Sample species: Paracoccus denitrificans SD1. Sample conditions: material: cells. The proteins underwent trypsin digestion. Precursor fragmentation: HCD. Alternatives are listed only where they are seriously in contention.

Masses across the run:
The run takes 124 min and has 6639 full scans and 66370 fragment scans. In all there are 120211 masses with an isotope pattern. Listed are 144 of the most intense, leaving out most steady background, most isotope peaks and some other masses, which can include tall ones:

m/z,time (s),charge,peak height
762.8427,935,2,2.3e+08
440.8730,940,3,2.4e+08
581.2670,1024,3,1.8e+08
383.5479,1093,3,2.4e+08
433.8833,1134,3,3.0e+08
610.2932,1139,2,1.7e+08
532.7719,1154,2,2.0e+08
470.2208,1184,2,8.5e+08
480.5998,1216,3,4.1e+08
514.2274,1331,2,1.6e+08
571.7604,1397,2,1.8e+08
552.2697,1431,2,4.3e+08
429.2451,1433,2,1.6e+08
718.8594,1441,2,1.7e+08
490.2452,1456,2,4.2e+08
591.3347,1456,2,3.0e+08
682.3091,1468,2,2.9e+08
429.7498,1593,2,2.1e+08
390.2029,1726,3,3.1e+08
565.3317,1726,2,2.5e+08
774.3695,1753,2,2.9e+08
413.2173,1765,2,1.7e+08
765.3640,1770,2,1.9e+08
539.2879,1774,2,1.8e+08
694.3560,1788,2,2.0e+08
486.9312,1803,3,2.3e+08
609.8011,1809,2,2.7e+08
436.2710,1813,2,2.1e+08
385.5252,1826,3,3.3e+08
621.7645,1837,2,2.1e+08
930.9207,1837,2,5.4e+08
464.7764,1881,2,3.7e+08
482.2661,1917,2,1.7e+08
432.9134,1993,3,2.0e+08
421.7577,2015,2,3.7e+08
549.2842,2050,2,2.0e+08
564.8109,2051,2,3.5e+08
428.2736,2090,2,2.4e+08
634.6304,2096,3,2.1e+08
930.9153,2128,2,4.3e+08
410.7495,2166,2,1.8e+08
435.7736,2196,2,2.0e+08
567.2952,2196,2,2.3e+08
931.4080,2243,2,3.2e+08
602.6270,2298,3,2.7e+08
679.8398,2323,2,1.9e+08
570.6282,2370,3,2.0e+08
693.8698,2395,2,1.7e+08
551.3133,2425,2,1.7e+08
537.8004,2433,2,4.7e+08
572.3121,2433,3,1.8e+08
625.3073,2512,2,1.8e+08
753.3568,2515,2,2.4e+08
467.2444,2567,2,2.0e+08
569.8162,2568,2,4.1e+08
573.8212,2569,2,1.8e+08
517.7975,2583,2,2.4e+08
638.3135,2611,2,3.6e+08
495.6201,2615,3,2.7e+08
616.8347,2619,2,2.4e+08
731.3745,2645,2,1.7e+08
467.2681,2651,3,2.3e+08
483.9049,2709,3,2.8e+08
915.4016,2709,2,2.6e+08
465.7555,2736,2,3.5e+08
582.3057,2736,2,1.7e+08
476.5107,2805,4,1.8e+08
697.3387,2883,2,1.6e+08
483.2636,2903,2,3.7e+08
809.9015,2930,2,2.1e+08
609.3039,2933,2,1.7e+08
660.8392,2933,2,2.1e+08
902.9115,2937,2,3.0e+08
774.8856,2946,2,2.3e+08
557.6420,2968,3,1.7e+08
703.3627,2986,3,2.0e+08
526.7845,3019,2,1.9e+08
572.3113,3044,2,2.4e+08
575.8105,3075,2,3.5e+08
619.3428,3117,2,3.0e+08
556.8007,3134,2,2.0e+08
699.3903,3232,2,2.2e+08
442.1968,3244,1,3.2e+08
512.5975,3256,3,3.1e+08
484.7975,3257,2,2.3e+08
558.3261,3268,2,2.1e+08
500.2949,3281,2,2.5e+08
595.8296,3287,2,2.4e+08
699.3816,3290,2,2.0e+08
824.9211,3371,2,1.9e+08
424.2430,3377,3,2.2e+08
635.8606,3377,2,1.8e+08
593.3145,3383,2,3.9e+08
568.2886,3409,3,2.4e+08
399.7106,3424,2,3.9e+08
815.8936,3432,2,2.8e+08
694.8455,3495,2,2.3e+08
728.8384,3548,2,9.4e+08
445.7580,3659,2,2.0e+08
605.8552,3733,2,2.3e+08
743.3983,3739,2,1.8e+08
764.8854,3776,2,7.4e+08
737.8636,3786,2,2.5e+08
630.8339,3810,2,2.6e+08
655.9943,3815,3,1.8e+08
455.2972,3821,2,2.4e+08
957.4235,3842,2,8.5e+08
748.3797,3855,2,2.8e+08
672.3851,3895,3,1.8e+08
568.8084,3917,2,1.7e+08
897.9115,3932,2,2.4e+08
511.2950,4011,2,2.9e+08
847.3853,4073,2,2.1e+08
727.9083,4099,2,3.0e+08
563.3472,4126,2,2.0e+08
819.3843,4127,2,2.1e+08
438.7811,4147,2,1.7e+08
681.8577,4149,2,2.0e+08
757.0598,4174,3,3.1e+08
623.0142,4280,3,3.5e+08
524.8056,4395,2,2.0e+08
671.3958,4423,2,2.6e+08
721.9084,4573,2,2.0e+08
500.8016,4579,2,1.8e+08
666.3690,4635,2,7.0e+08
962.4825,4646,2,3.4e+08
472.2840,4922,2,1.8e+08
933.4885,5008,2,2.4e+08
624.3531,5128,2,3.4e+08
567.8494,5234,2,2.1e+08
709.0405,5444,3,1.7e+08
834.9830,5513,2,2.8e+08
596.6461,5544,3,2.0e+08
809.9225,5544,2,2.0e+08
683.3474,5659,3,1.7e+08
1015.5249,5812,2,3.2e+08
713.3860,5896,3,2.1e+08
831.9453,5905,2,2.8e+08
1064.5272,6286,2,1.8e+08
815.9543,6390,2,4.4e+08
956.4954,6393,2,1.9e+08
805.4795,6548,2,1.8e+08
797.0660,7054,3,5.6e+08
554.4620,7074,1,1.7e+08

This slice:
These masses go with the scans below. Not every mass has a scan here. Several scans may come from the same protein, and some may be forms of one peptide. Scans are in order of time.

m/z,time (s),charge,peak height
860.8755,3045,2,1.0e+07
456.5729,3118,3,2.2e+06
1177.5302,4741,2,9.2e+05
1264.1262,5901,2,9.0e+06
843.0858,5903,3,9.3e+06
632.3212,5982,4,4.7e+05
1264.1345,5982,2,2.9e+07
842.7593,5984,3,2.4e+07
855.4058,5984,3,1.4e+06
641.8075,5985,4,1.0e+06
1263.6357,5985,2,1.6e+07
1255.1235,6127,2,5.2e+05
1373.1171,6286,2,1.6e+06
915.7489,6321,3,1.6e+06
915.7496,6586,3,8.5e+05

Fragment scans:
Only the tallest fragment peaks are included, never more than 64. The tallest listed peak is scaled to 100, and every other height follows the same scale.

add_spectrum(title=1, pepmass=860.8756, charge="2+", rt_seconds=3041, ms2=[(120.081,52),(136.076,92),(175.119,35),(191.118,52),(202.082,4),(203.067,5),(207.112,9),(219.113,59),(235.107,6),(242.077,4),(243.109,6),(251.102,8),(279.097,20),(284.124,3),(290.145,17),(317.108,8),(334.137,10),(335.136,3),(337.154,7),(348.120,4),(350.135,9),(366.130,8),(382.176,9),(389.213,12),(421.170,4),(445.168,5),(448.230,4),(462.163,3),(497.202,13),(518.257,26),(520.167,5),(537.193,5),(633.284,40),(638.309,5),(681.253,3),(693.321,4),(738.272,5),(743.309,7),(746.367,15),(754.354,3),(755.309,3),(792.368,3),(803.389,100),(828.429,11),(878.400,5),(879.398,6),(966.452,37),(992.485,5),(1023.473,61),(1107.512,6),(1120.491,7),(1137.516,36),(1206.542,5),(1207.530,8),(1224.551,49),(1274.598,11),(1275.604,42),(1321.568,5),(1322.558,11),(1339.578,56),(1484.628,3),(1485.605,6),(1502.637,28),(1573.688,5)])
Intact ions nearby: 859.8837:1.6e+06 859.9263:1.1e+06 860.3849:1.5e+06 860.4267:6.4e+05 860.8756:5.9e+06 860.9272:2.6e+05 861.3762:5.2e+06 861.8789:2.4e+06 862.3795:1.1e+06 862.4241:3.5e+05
Call: FAYDSNGYGIDEVDR, firm
Labelled peaks:
175.119,y1
290.145,y2
389.213,y3
518.257,y4
633.284,y5
746.367,y6
803.389,y7
966.452,y8
1023.473,y9
1137.516,y10
1224.551,y11
1339.578,y12
1502.637,y13
1573.688,y14
219.113,b2
382.176,b3
497.202,b4
1120.491,y10-NH3
1206.542,y11-H2O
1207.530,y11-NH3
1321.568,y12-H2O
1322.558,y12-NH3
1484.628,y13-H2O
1485.605,y13-NH3
743.309,y13-NH3(2+)
681.253,b6-NH3
738.272,b7-NH3
191.118,a2
202.082,int. SN
203.067,int. DS
207.112,int. AY-CO
235.107,int. AY
251.102,int. YD-CO
279.097,int. YD
317.108,int. DSN
335.136,int. NGY
348.120,int. YDS-H2O
350.135,int. AYD
366.130,int. YDS
120.081,Imm-F
136.076,Imm-Y

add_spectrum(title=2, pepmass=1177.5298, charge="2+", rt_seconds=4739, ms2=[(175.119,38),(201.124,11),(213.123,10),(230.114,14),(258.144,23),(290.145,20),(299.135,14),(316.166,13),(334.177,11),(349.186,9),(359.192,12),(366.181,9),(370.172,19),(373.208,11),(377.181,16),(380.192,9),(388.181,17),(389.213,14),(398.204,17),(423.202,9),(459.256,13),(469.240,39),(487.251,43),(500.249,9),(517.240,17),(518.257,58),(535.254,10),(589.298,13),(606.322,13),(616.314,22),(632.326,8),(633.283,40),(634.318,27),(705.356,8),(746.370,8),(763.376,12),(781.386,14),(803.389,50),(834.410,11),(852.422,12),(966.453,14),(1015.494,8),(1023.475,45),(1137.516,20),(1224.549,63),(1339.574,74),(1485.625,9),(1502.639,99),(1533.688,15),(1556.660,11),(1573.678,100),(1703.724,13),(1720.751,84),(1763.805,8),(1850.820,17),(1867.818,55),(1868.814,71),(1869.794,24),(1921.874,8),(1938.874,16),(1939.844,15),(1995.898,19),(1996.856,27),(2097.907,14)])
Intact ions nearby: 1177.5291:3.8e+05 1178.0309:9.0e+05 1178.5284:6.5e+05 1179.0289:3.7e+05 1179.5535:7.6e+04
Relative to scan 1, the neutral mass is about 633.31 Da heavier. The peaks in common include that scan's y7, y8, y9, y10, y11, y12, y13 and y14. Shifted by that mass: that scan's b2 to 852.422 (b9 here), b3 to 1015.494 (b10 here).
Call: SAVTGAFFAYDSNGYGIDEVDR, firm
Labelled peaks:
175.119,y1
290.145,y2
389.213,y3
518.257,y4
633.283,y5
746.370,y6
803.389,y7
966.453,y8
1023.475,y9
1137.516,y10
1224.549,y11
1339.574,y12
1502.639,y13
1573.678,y14
1720.751,y15
1867.818,y16
258.144,b3
359.192,b4
487.251,b6
634.318,b7
781.386,b8
852.422,b9
1015.494,b10
500.249,y4-H2O
1485.625,y13-NH3
1556.660,y14-NH3
1703.724,y15-NH3
398.204,b5-H2O
469.240,b6-H2O
616.314,b7-H2O
763.376,b8-H2O
834.410,b9-H2O
459.256,a6
606.322,a7
201.124,int. VT
230.114,int. TGA
334.177,int. YGI
366.181,int. AFF
377.181,int. TGAF
423.202,int. GAFF
1868.814,y16+i

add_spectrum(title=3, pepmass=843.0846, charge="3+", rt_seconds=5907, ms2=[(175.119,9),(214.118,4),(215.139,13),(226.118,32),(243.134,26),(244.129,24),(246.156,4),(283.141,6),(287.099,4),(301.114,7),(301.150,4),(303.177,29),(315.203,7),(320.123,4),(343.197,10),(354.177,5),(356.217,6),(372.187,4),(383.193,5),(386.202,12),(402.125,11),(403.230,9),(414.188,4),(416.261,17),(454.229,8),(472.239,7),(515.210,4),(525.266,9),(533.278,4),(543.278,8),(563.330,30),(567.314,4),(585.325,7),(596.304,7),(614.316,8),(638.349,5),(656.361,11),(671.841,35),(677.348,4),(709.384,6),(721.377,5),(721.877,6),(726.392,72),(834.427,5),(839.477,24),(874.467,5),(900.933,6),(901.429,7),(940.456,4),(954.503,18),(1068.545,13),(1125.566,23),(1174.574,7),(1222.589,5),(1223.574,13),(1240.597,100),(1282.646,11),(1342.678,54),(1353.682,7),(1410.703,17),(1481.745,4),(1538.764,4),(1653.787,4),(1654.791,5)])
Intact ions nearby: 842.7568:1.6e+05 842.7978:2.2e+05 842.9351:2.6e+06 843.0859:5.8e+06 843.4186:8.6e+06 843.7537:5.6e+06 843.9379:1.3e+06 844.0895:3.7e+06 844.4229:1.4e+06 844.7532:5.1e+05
Call: LELSAAAAFN[+0.9840]GAGIDGNDIYFLGAR, firm
Labelled peaks:
175.119,y1
246.156,y2
303.177,y3
416.261,y4
563.330,y5
726.392,y6
839.477,y7
954.503,y8
1068.545,y9
1125.566,y10
1240.597,y11
1353.682,y12
677.348,y12(2+)
1410.703,y13
1481.745,y14
1538.764,y15
1653.787,y16
900.933,y17(2+)
243.134,b2
356.217,b3
585.325,b6
656.361,b7
874.467,b9
1174.574,b13
1222.589,y11-H2O
1223.574,y11-NH3
567.314,b6-H2O
638.349,b7-H2O
709.384,b8-H2O
215.139,a2
214.118,int. AAA
287.099,int. DGN
301.114,int. N[+0.9840]GAG
301.150,int. SAAA
320.123,int. FN[+0.9840]G
343.197,int. LSAA
402.125,int. DGND
901.429,y17(2+)+i
1654.791,y16+i

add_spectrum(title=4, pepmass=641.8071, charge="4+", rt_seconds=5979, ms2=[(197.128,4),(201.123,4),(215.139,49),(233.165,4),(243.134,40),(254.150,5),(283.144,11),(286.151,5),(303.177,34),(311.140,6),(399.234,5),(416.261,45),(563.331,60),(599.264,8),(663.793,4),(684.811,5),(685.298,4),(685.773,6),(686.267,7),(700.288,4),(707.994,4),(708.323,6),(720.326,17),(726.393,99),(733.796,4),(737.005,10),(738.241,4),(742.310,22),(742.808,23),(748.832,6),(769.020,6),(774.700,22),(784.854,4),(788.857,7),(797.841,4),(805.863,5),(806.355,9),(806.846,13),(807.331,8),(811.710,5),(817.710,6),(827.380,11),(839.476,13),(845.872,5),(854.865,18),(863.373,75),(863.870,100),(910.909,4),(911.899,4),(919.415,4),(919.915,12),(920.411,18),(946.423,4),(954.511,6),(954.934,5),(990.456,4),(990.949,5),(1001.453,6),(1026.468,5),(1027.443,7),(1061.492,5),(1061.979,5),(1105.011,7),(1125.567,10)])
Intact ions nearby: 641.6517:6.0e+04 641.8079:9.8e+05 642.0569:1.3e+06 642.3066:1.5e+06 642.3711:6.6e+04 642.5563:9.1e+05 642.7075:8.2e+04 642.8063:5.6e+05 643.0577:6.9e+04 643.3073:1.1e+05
Relative to scan 3, the neutral mass is about 36.97 Da heavier. Recurring here: scan 3's b2, y3, y4, y5, y6, y7, y8 and y10. Moved by the same mass, divided by the ion's charge: that scan's y17(2+) to 919.415.
Call: LELSAAAAFNGAGIDGNDIYFLGAR with a calcium ion in place of two protons (+37.947 Da) (unlocalised), good
Labelled peaks:
303.177,y3
416.261,y4
563.331,y5
726.393,y6
839.476,y7
954.511,y8
1125.567,y10
788.857,y15(2+)
845.872,y16(2+)
919.415,y17(2+)
954.934,y18(2+)
990.456,y19(2+)
1061.492,y21(2+)
1105.011,y22(2+)
243.134,b2
286.151,y3-NH3
399.234,y4-NH3
910.909,y17-NH3(2+)
946.423,y18-NH3(2+)
215.139,a2
201.123,int. LS
283.144,int. YF-CO
311.140,int. YF
990.949,y19(2+)+i

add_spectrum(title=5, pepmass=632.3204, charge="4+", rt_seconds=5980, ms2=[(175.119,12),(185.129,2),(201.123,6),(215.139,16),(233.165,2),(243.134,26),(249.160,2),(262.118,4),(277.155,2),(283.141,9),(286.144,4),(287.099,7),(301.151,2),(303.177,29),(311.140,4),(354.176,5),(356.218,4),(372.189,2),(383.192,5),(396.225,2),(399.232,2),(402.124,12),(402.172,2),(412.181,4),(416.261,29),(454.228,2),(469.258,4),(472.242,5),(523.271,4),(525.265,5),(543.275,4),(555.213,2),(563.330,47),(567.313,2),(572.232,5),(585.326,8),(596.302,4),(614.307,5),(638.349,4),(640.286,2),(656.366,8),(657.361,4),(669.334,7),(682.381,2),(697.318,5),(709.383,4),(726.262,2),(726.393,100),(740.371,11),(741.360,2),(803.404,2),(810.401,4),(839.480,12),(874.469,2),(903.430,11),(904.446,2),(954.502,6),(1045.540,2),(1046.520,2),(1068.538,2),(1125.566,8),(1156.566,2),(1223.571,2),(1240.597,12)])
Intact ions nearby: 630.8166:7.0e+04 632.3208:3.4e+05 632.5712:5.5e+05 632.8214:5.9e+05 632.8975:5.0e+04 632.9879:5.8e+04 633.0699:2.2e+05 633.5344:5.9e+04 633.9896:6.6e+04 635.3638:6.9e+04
Compared with scan 3, the neutral mass is about 0.98 Da lighter. Shared peaks include scan 3's y4, y5, y6, y7, y8, y9, y10 and y11.
Call: LELSAAAAFNGAGIDGNDIYFLGAR, firm
Labelled peaks:
175.119,y1
303.177,y3
416.261,y4
563.330,y5
726.393,y6
839.480,y7
954.502,y8
1068.538,y9
1125.566,y10
1240.597,y11
243.134,b2
356.218,b3
585.326,b6
656.366,b7
874.469,b9
1045.540,b11
399.232,y4-NH3
1223.571,y11-NH3
567.313,b6-H2O
638.349,b7-H2O
709.383,b8-H2O
1156.566,b13-NH3
215.139,a2
201.123,int. LS
249.160,int. IY-CO
262.118,int. FN
277.155,int. IY
287.099,int. DGN
301.151,int. SAAA
311.140,int. YF
402.124,int. DGND

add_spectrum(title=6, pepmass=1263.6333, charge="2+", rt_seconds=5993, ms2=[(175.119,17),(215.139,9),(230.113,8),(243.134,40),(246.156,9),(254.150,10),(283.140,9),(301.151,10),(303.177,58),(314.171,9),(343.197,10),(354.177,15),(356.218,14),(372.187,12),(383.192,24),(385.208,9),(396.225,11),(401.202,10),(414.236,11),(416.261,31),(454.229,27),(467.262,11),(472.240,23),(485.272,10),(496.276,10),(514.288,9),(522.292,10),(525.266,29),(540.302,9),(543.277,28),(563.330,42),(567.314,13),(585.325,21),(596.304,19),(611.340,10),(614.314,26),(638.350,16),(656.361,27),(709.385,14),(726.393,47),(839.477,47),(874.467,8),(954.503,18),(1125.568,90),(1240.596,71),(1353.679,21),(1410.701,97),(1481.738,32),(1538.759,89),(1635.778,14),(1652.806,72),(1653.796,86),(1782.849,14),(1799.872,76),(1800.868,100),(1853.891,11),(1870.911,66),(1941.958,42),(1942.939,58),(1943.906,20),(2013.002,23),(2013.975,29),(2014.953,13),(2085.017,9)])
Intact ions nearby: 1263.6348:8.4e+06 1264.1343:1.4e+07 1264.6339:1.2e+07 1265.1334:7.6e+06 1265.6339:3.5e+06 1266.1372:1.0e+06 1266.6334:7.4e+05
The same neutral mass as scan 5, in a different charge state and at about the same time. The peaks in common include scan 5's y3, y4, y5, y6, y7, y8, y10 and y11.
Call: LELSAAAAFNGAGIDGNDIYFLGAR, firm
Labelled peaks:
175.119,y1
246.156,y2
303.177,y3
416.261,y4
563.330,y5
726.393,y6
839.477,y7
954.503,y8
1125.568,y10
1240.596,y11
1353.679,y12
1410.701,y13
1481.738,y14
1538.759,y15
1652.806,y16
1799.872,y17
1870.911,y18
1941.958,y19
243.134,b2
356.218,b3
514.288,b5
585.325,b6
656.361,b7
874.467,b9
1800.868,b19
1635.778,y16-NH3
1853.891,y18-NH3
496.276,b5-H2O
567.314,b6-H2O
638.350,b7-H2O
709.385,b8-H2O
215.139,a2
230.113,int. SAA
301.151,int. SAAA
343.197,int. LSAA
401.202,int. ELSA
1653.796,y16+i

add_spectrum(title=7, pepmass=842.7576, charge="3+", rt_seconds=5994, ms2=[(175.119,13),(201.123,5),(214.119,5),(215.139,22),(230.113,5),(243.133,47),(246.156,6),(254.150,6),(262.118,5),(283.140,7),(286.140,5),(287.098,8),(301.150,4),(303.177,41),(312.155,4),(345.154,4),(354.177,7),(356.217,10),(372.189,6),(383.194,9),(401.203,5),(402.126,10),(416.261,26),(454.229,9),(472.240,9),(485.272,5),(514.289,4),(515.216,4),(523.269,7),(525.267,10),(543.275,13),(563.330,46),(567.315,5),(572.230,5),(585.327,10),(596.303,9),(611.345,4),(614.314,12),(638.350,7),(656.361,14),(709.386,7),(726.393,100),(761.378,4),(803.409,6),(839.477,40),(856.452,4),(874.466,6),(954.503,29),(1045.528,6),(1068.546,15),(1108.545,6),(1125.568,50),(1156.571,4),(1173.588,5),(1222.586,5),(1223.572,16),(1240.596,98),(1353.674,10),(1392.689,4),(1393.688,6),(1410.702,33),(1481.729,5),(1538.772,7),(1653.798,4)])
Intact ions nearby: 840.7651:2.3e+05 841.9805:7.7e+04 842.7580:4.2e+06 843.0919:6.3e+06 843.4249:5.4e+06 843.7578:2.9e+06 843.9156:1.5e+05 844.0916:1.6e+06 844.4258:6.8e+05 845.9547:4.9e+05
The same neutral mass as scan 6, in a different charge state and at about the same time. Recurring here: scan 6's y7, y8, y10, y11, y12, y13, y14 and y15.
Call: LELSAAAAFNGAGIDGNDIYFLGAR, firm
Labelled peaks:
175.119,y1
246.156,y2
303.177,y3
416.261,y4
563.330,y5
726.393,y6
839.477,y7
954.503,y8
1068.546,y9
1125.568,y10
1240.596,y11
1353.674,y12
1410.702,y13
1481.729,y14
1538.772,y15
243.133,b2
356.217,b3
514.289,b5
585.327,b6
656.361,b7
874.466,b9
1045.528,b11
1173.588,b13
1108.545,y10-NH3
1222.586,y11-H2O
1223.572,y11-NH3
1392.689,y13-H2O
567.315,b6-H2O
638.350,b7-H2O
709.386,b8-H2O
856.452,b9-H2O
1156.571,b13-NH3
215.139,a2
201.123,int. LS
214.119,int. AAA
230.113,int. SAA
262.118,int. FN
286.140,int. GID
287.098,int. DGN
301.150,int. SAAA
401.203,int. ELSA
402.126,int. DGND
1393.688,y13-H2O+i

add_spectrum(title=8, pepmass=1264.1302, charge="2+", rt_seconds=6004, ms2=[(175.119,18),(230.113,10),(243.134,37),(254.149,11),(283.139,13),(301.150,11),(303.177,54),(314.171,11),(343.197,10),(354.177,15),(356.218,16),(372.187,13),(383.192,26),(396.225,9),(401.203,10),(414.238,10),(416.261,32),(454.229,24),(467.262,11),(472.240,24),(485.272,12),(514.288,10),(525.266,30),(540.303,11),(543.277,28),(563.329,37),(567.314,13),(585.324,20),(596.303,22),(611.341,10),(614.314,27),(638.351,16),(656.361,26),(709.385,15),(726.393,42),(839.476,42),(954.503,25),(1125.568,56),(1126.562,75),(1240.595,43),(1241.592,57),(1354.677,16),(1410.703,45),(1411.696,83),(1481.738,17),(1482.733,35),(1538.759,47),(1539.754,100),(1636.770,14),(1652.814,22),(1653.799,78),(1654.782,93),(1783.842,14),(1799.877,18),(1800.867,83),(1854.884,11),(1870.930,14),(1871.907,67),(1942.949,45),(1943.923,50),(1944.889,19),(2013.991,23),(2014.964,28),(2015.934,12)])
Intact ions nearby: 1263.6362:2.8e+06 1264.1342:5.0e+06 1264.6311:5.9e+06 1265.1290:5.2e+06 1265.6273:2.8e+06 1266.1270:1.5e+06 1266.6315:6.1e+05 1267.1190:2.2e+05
The same neutral mass as scan 3, at another charge, but 2 min later. Recurring here: scan 3's y7, y8, y10, y11, y13, y14, y15 and y16.
Call: LELSAAAAFN[+0.9840]GAGIDGNDIYFLGAR, good; else LELSAAAAFNGAGIDGN[+0.9840]DIYFLGAR, speculative
Labelled peaks, assuming the first:
175.119,y1
303.177,y3
416.261,y4
563.329,y5
726.393,y6
839.476,y7
954.503,y8
1125.568,y10
1240.595,y11
1410.703,y13
1481.738,y14
1538.759,y15
1653.799,y16
1800.867,y17
1871.907,y18
243.134,b2
356.218,b3
514.288,b5
585.324,b6
656.361,b7
1636.770,y16-NH3
567.314,b6-H2O
638.351,b7-H2O
709.385,b8-H2O
1783.842,b19-H2O
230.113,int. SAA
301.150,int. SAAA
343.197,int. LSAA
401.203,int. ELSA
1126.562,y10+i
1241.592,y11+i

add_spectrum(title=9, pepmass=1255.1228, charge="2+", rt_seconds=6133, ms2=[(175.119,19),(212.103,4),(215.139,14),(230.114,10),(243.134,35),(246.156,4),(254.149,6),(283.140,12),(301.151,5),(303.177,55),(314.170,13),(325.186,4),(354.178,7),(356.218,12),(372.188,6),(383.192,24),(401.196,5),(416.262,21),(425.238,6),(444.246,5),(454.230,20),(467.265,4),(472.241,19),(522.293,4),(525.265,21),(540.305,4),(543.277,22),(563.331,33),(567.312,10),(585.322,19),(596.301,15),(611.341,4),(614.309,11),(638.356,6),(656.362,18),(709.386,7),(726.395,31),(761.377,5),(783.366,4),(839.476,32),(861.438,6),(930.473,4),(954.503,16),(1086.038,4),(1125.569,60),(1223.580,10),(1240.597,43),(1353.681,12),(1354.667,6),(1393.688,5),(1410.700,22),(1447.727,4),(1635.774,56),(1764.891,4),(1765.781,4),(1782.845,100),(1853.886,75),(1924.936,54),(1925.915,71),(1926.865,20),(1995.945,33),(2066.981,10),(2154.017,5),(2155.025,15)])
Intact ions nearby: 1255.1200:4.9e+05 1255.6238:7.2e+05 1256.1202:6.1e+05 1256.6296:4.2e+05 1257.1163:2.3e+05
Against scan 7, the neutral mass is about 17.02 Da lighter. Shared peaks include scan 7's y5, y6, y7, y8, y10, y11, y12 and y13.
Call: LELSAAAAFN[-17.0265]GAGIDGNDIYFLGAR, fair
Labelled peaks:
175.119,y1
246.156,y2
303.177,y3
416.262,y4
563.331,y5
726.395,y6
839.476,y7
954.503,y8
1125.569,y10
1240.597,y11
1353.681,y12
1410.700,y13
1635.774,y16
1782.845,y17
1853.886,y18
1995.945,y20
2066.981,y21
2154.017,y22
243.134,b2
356.218,b3
585.322,b6
656.362,b7
1223.580,y11-NH3
761.377,y15-NH3(2+)
425.238,b4-H2O
567.312,b6-H2O
638.356,b7-H2O
709.386,b8-H2O
215.139,a2
212.103,int. SAA-H2O
230.114,int. SAA
301.151,int. SAAA

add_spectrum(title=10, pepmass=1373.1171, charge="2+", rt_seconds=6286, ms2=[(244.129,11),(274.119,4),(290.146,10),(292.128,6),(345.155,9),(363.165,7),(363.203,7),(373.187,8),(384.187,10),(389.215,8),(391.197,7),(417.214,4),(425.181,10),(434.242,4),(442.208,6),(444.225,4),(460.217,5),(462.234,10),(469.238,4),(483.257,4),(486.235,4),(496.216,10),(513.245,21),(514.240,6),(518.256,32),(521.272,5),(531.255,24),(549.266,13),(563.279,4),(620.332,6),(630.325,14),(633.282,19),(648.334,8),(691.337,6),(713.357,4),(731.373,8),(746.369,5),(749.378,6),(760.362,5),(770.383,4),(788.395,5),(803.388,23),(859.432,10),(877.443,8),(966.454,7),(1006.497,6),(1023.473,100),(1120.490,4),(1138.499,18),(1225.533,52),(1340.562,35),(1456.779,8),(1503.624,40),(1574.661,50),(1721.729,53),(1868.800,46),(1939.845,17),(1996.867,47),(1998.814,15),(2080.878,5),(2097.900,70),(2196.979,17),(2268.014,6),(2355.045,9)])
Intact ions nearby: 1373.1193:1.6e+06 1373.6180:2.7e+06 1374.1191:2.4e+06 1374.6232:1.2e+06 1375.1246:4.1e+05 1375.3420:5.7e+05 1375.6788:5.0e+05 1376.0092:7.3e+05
Compared with scan 2, the neutral mass is about 391.17 Da heavier. Recurring here: scan 2's y2, y3, y4, y5, y6, y7, y8 and y9.
Call: SVGFSAVTGAFFAYDSN[+0.9840]GYGIDEVDR, firm
Labelled peaks:
290.146,y2
389.215,y3
518.256,y4
633.282,y5
746.369,y6
803.388,y7
966.454,y8
1023.473,y9
1138.499,y10
1225.533,y11
1340.562,y12
1503.624,y13
1574.661,y14
1721.729,y15
1868.800,y16
1939.845,y17
1996.867,y18
2097.900,y19
2196.979,y20
2268.014,y21
2355.045,y22
244.129,b3
391.197,b4
549.266,b6
648.334,b7
749.378,b8
877.443,b10
1120.490,y10-H2O
2080.878,y19-NH3
373.187,b4-H2O
460.217,b5-H2O
531.255,b6-H2O
630.325,b7-H2O
731.373,b8-H2O
788.395,b9-H2O
859.432,b10-H2O
1006.497,b11-H2O
363.203,a4
521.272,a6
274.119,int. GFS-H2O
292.128,int. GFS
363.165,int. GFSA

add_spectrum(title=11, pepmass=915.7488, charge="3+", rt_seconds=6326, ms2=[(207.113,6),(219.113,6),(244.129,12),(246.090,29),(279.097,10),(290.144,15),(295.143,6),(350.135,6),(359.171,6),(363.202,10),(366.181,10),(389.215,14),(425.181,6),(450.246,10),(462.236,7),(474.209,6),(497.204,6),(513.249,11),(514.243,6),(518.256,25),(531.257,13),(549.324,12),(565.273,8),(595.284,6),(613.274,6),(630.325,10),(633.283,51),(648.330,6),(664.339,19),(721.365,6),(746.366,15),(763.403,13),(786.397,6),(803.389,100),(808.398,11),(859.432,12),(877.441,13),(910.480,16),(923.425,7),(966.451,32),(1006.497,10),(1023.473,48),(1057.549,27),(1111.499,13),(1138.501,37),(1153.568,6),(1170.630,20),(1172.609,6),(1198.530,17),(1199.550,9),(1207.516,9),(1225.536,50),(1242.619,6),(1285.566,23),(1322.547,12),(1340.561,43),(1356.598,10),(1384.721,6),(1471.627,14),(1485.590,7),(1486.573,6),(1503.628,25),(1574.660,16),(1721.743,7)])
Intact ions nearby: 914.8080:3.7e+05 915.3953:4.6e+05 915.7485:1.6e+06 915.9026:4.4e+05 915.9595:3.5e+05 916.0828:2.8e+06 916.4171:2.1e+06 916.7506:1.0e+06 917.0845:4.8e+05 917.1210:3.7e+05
Same neutral mass as scan 10, in a different charge state. The peaks in common include that scan's y8, y9, y10, y11, y12, y13, y14 and y15.
Call: SVGFSAVTGAFFAYDSN[+0.9840]GYGIDEVDR, firm
Labelled peaks:
290.144,y2
389.215,y3
518.256,y4
633.283,y5
746.366,y6
803.389,y7
966.451,y8
1023.473,y9
1138.501,y10
1225.536,y11
613.274,y11(2+)
1340.561,y12
1503.628,y13
1574.660,y14
1721.743,y15
244.129,b3
648.330,b7
877.441,b10
1242.619,b13
1207.516,y11-H2O
1322.547,y12-H2O
531.257,b6-H2O
630.325,b7-H2O
859.432,b10-H2O
1006.497,b11-H2O
1153.568,b12-H2O
219.113,int. AF
279.097,int. YD
295.143,int. FF
350.135,int. AYD
366.181,int. AFF
497.204,int. FAYD

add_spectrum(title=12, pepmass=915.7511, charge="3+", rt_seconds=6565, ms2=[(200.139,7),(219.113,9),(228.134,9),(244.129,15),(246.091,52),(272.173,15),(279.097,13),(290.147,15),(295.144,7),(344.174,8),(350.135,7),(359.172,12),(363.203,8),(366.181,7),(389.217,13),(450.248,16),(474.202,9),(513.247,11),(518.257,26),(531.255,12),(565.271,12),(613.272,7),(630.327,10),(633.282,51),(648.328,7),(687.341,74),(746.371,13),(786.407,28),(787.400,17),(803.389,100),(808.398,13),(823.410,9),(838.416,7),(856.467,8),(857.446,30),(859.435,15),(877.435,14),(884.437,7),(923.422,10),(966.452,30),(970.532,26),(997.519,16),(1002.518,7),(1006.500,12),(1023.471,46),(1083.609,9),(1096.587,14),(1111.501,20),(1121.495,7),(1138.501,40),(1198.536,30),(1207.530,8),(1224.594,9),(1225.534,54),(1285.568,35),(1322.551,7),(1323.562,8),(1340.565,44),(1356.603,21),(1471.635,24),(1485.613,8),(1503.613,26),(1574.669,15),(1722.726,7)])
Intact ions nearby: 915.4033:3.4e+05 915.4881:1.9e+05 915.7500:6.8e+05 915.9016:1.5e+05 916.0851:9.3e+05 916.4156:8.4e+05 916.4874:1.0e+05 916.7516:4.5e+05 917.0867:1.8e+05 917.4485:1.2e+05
Same precursor as scan 11, but 4 min later. Recurring here: that scan's y8, y9, y10, y11, y11(2+), y12, y13 and y14.
Call: SVGFSAVTGAFFAYDSN[+0.9840]GYGIDEVDR, firm
Labelled peaks:
290.147,y2
389.217,y3
518.257,y4
633.282,y5
746.371,y6
803.389,y7
966.452,y8
1023.471,y9
1138.501,y10
1225.534,y11
613.272,y11(2+)
1340.565,y12
1503.613,y13
1574.669,y14
244.129,b3
648.328,b7
877.435,b10
1207.530,y11-H2O
1322.551,y12-H2O
1485.613,y13-H2O
531.255,b6-H2O
630.327,b7-H2O
859.435,b10-H2O
1006.500,b11-H2O
1224.594,b13-H2O
219.113,int. AF
279.097,int. YD
295.144,int. FF
350.135,int. AYD
366.181,int. AFF
1323.562,y12-H2O+i

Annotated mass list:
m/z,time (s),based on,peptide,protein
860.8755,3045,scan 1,FAYDSNGYGIDEVDR,Outer membrane porin (A1B5Q3)
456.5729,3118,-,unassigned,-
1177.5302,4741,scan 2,SAVTGAFFAYDSNGYGIDEVDR,Outer membrane porin (A1B5Q3)
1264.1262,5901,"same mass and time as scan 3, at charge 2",LELSAAAAFN[+0.9840]GAGIDGNDIYFLGAR,Outer membrane porin (A1B5Q3)
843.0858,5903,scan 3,LELSAAAAFN[+0.9840]GAGIDGNDIYFLGAR,Outer membrane porin (A1B5Q3)
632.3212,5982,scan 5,LELSAAAAFNGAGIDGNDIYFLGAR,Outer membrane porin (A1B5Q3)
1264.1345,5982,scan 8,LELSAAAAFN[+0.9840]GAGIDGNDIYFLGAR (site uncertain),Outer membrane porin (A1B5Q3)
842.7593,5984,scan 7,LELSAAAAFNGAGIDGNDIYFLGAR,Outer membrane porin (A1B5Q3)
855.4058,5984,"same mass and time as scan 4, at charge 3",LELSAAAAFNGAGIDGNDIYFLGAR with a calcium ion in place of two protons (+37.947 Da); the site is not settled,Outer membrane porin (A1B5Q3)
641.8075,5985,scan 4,LELSAAAAFNGAGIDGNDIYFLGAR + a calcium ion in place of two protons (+37.947 Da) (site open),Outer membrane porin (A1B5Q3)
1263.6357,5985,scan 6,LELSAAAAFNGAGIDGNDIYFLGAR,Outer membrane porin (A1B5Q3)
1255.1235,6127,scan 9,LELSAAAAFN[-17.0265]GAGIDGNDIYFLGAR (uncertain),"Outer membrane porin (A1B5Q3), if the peptide is right"
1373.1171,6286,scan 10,SVGFSAVTGAFFAYDSN[+0.9840]GYGIDEVDR,Outer membrane porin (A1B5Q3)
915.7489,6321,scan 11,SVGFSAVTGAFFAYDSN[+0.9840]GYGIDEVDR,Outer membrane porin (A1B5Q3)
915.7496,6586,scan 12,SVGFSAVTGAFFAYDSN[+0.9840]GYGIDEVDR,Outer membrane porin (A1B5Q3)

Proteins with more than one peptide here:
- Scans 1, 2, 3, 4, 5, 6, 7, 8, 10, 11 and 12: 4 peptides of Outer membrane porin (Pden_2763, A1B5Q3). These scans cover residues 182-207 and 253-277 of its 373 residues. Scan 9 may belong here too.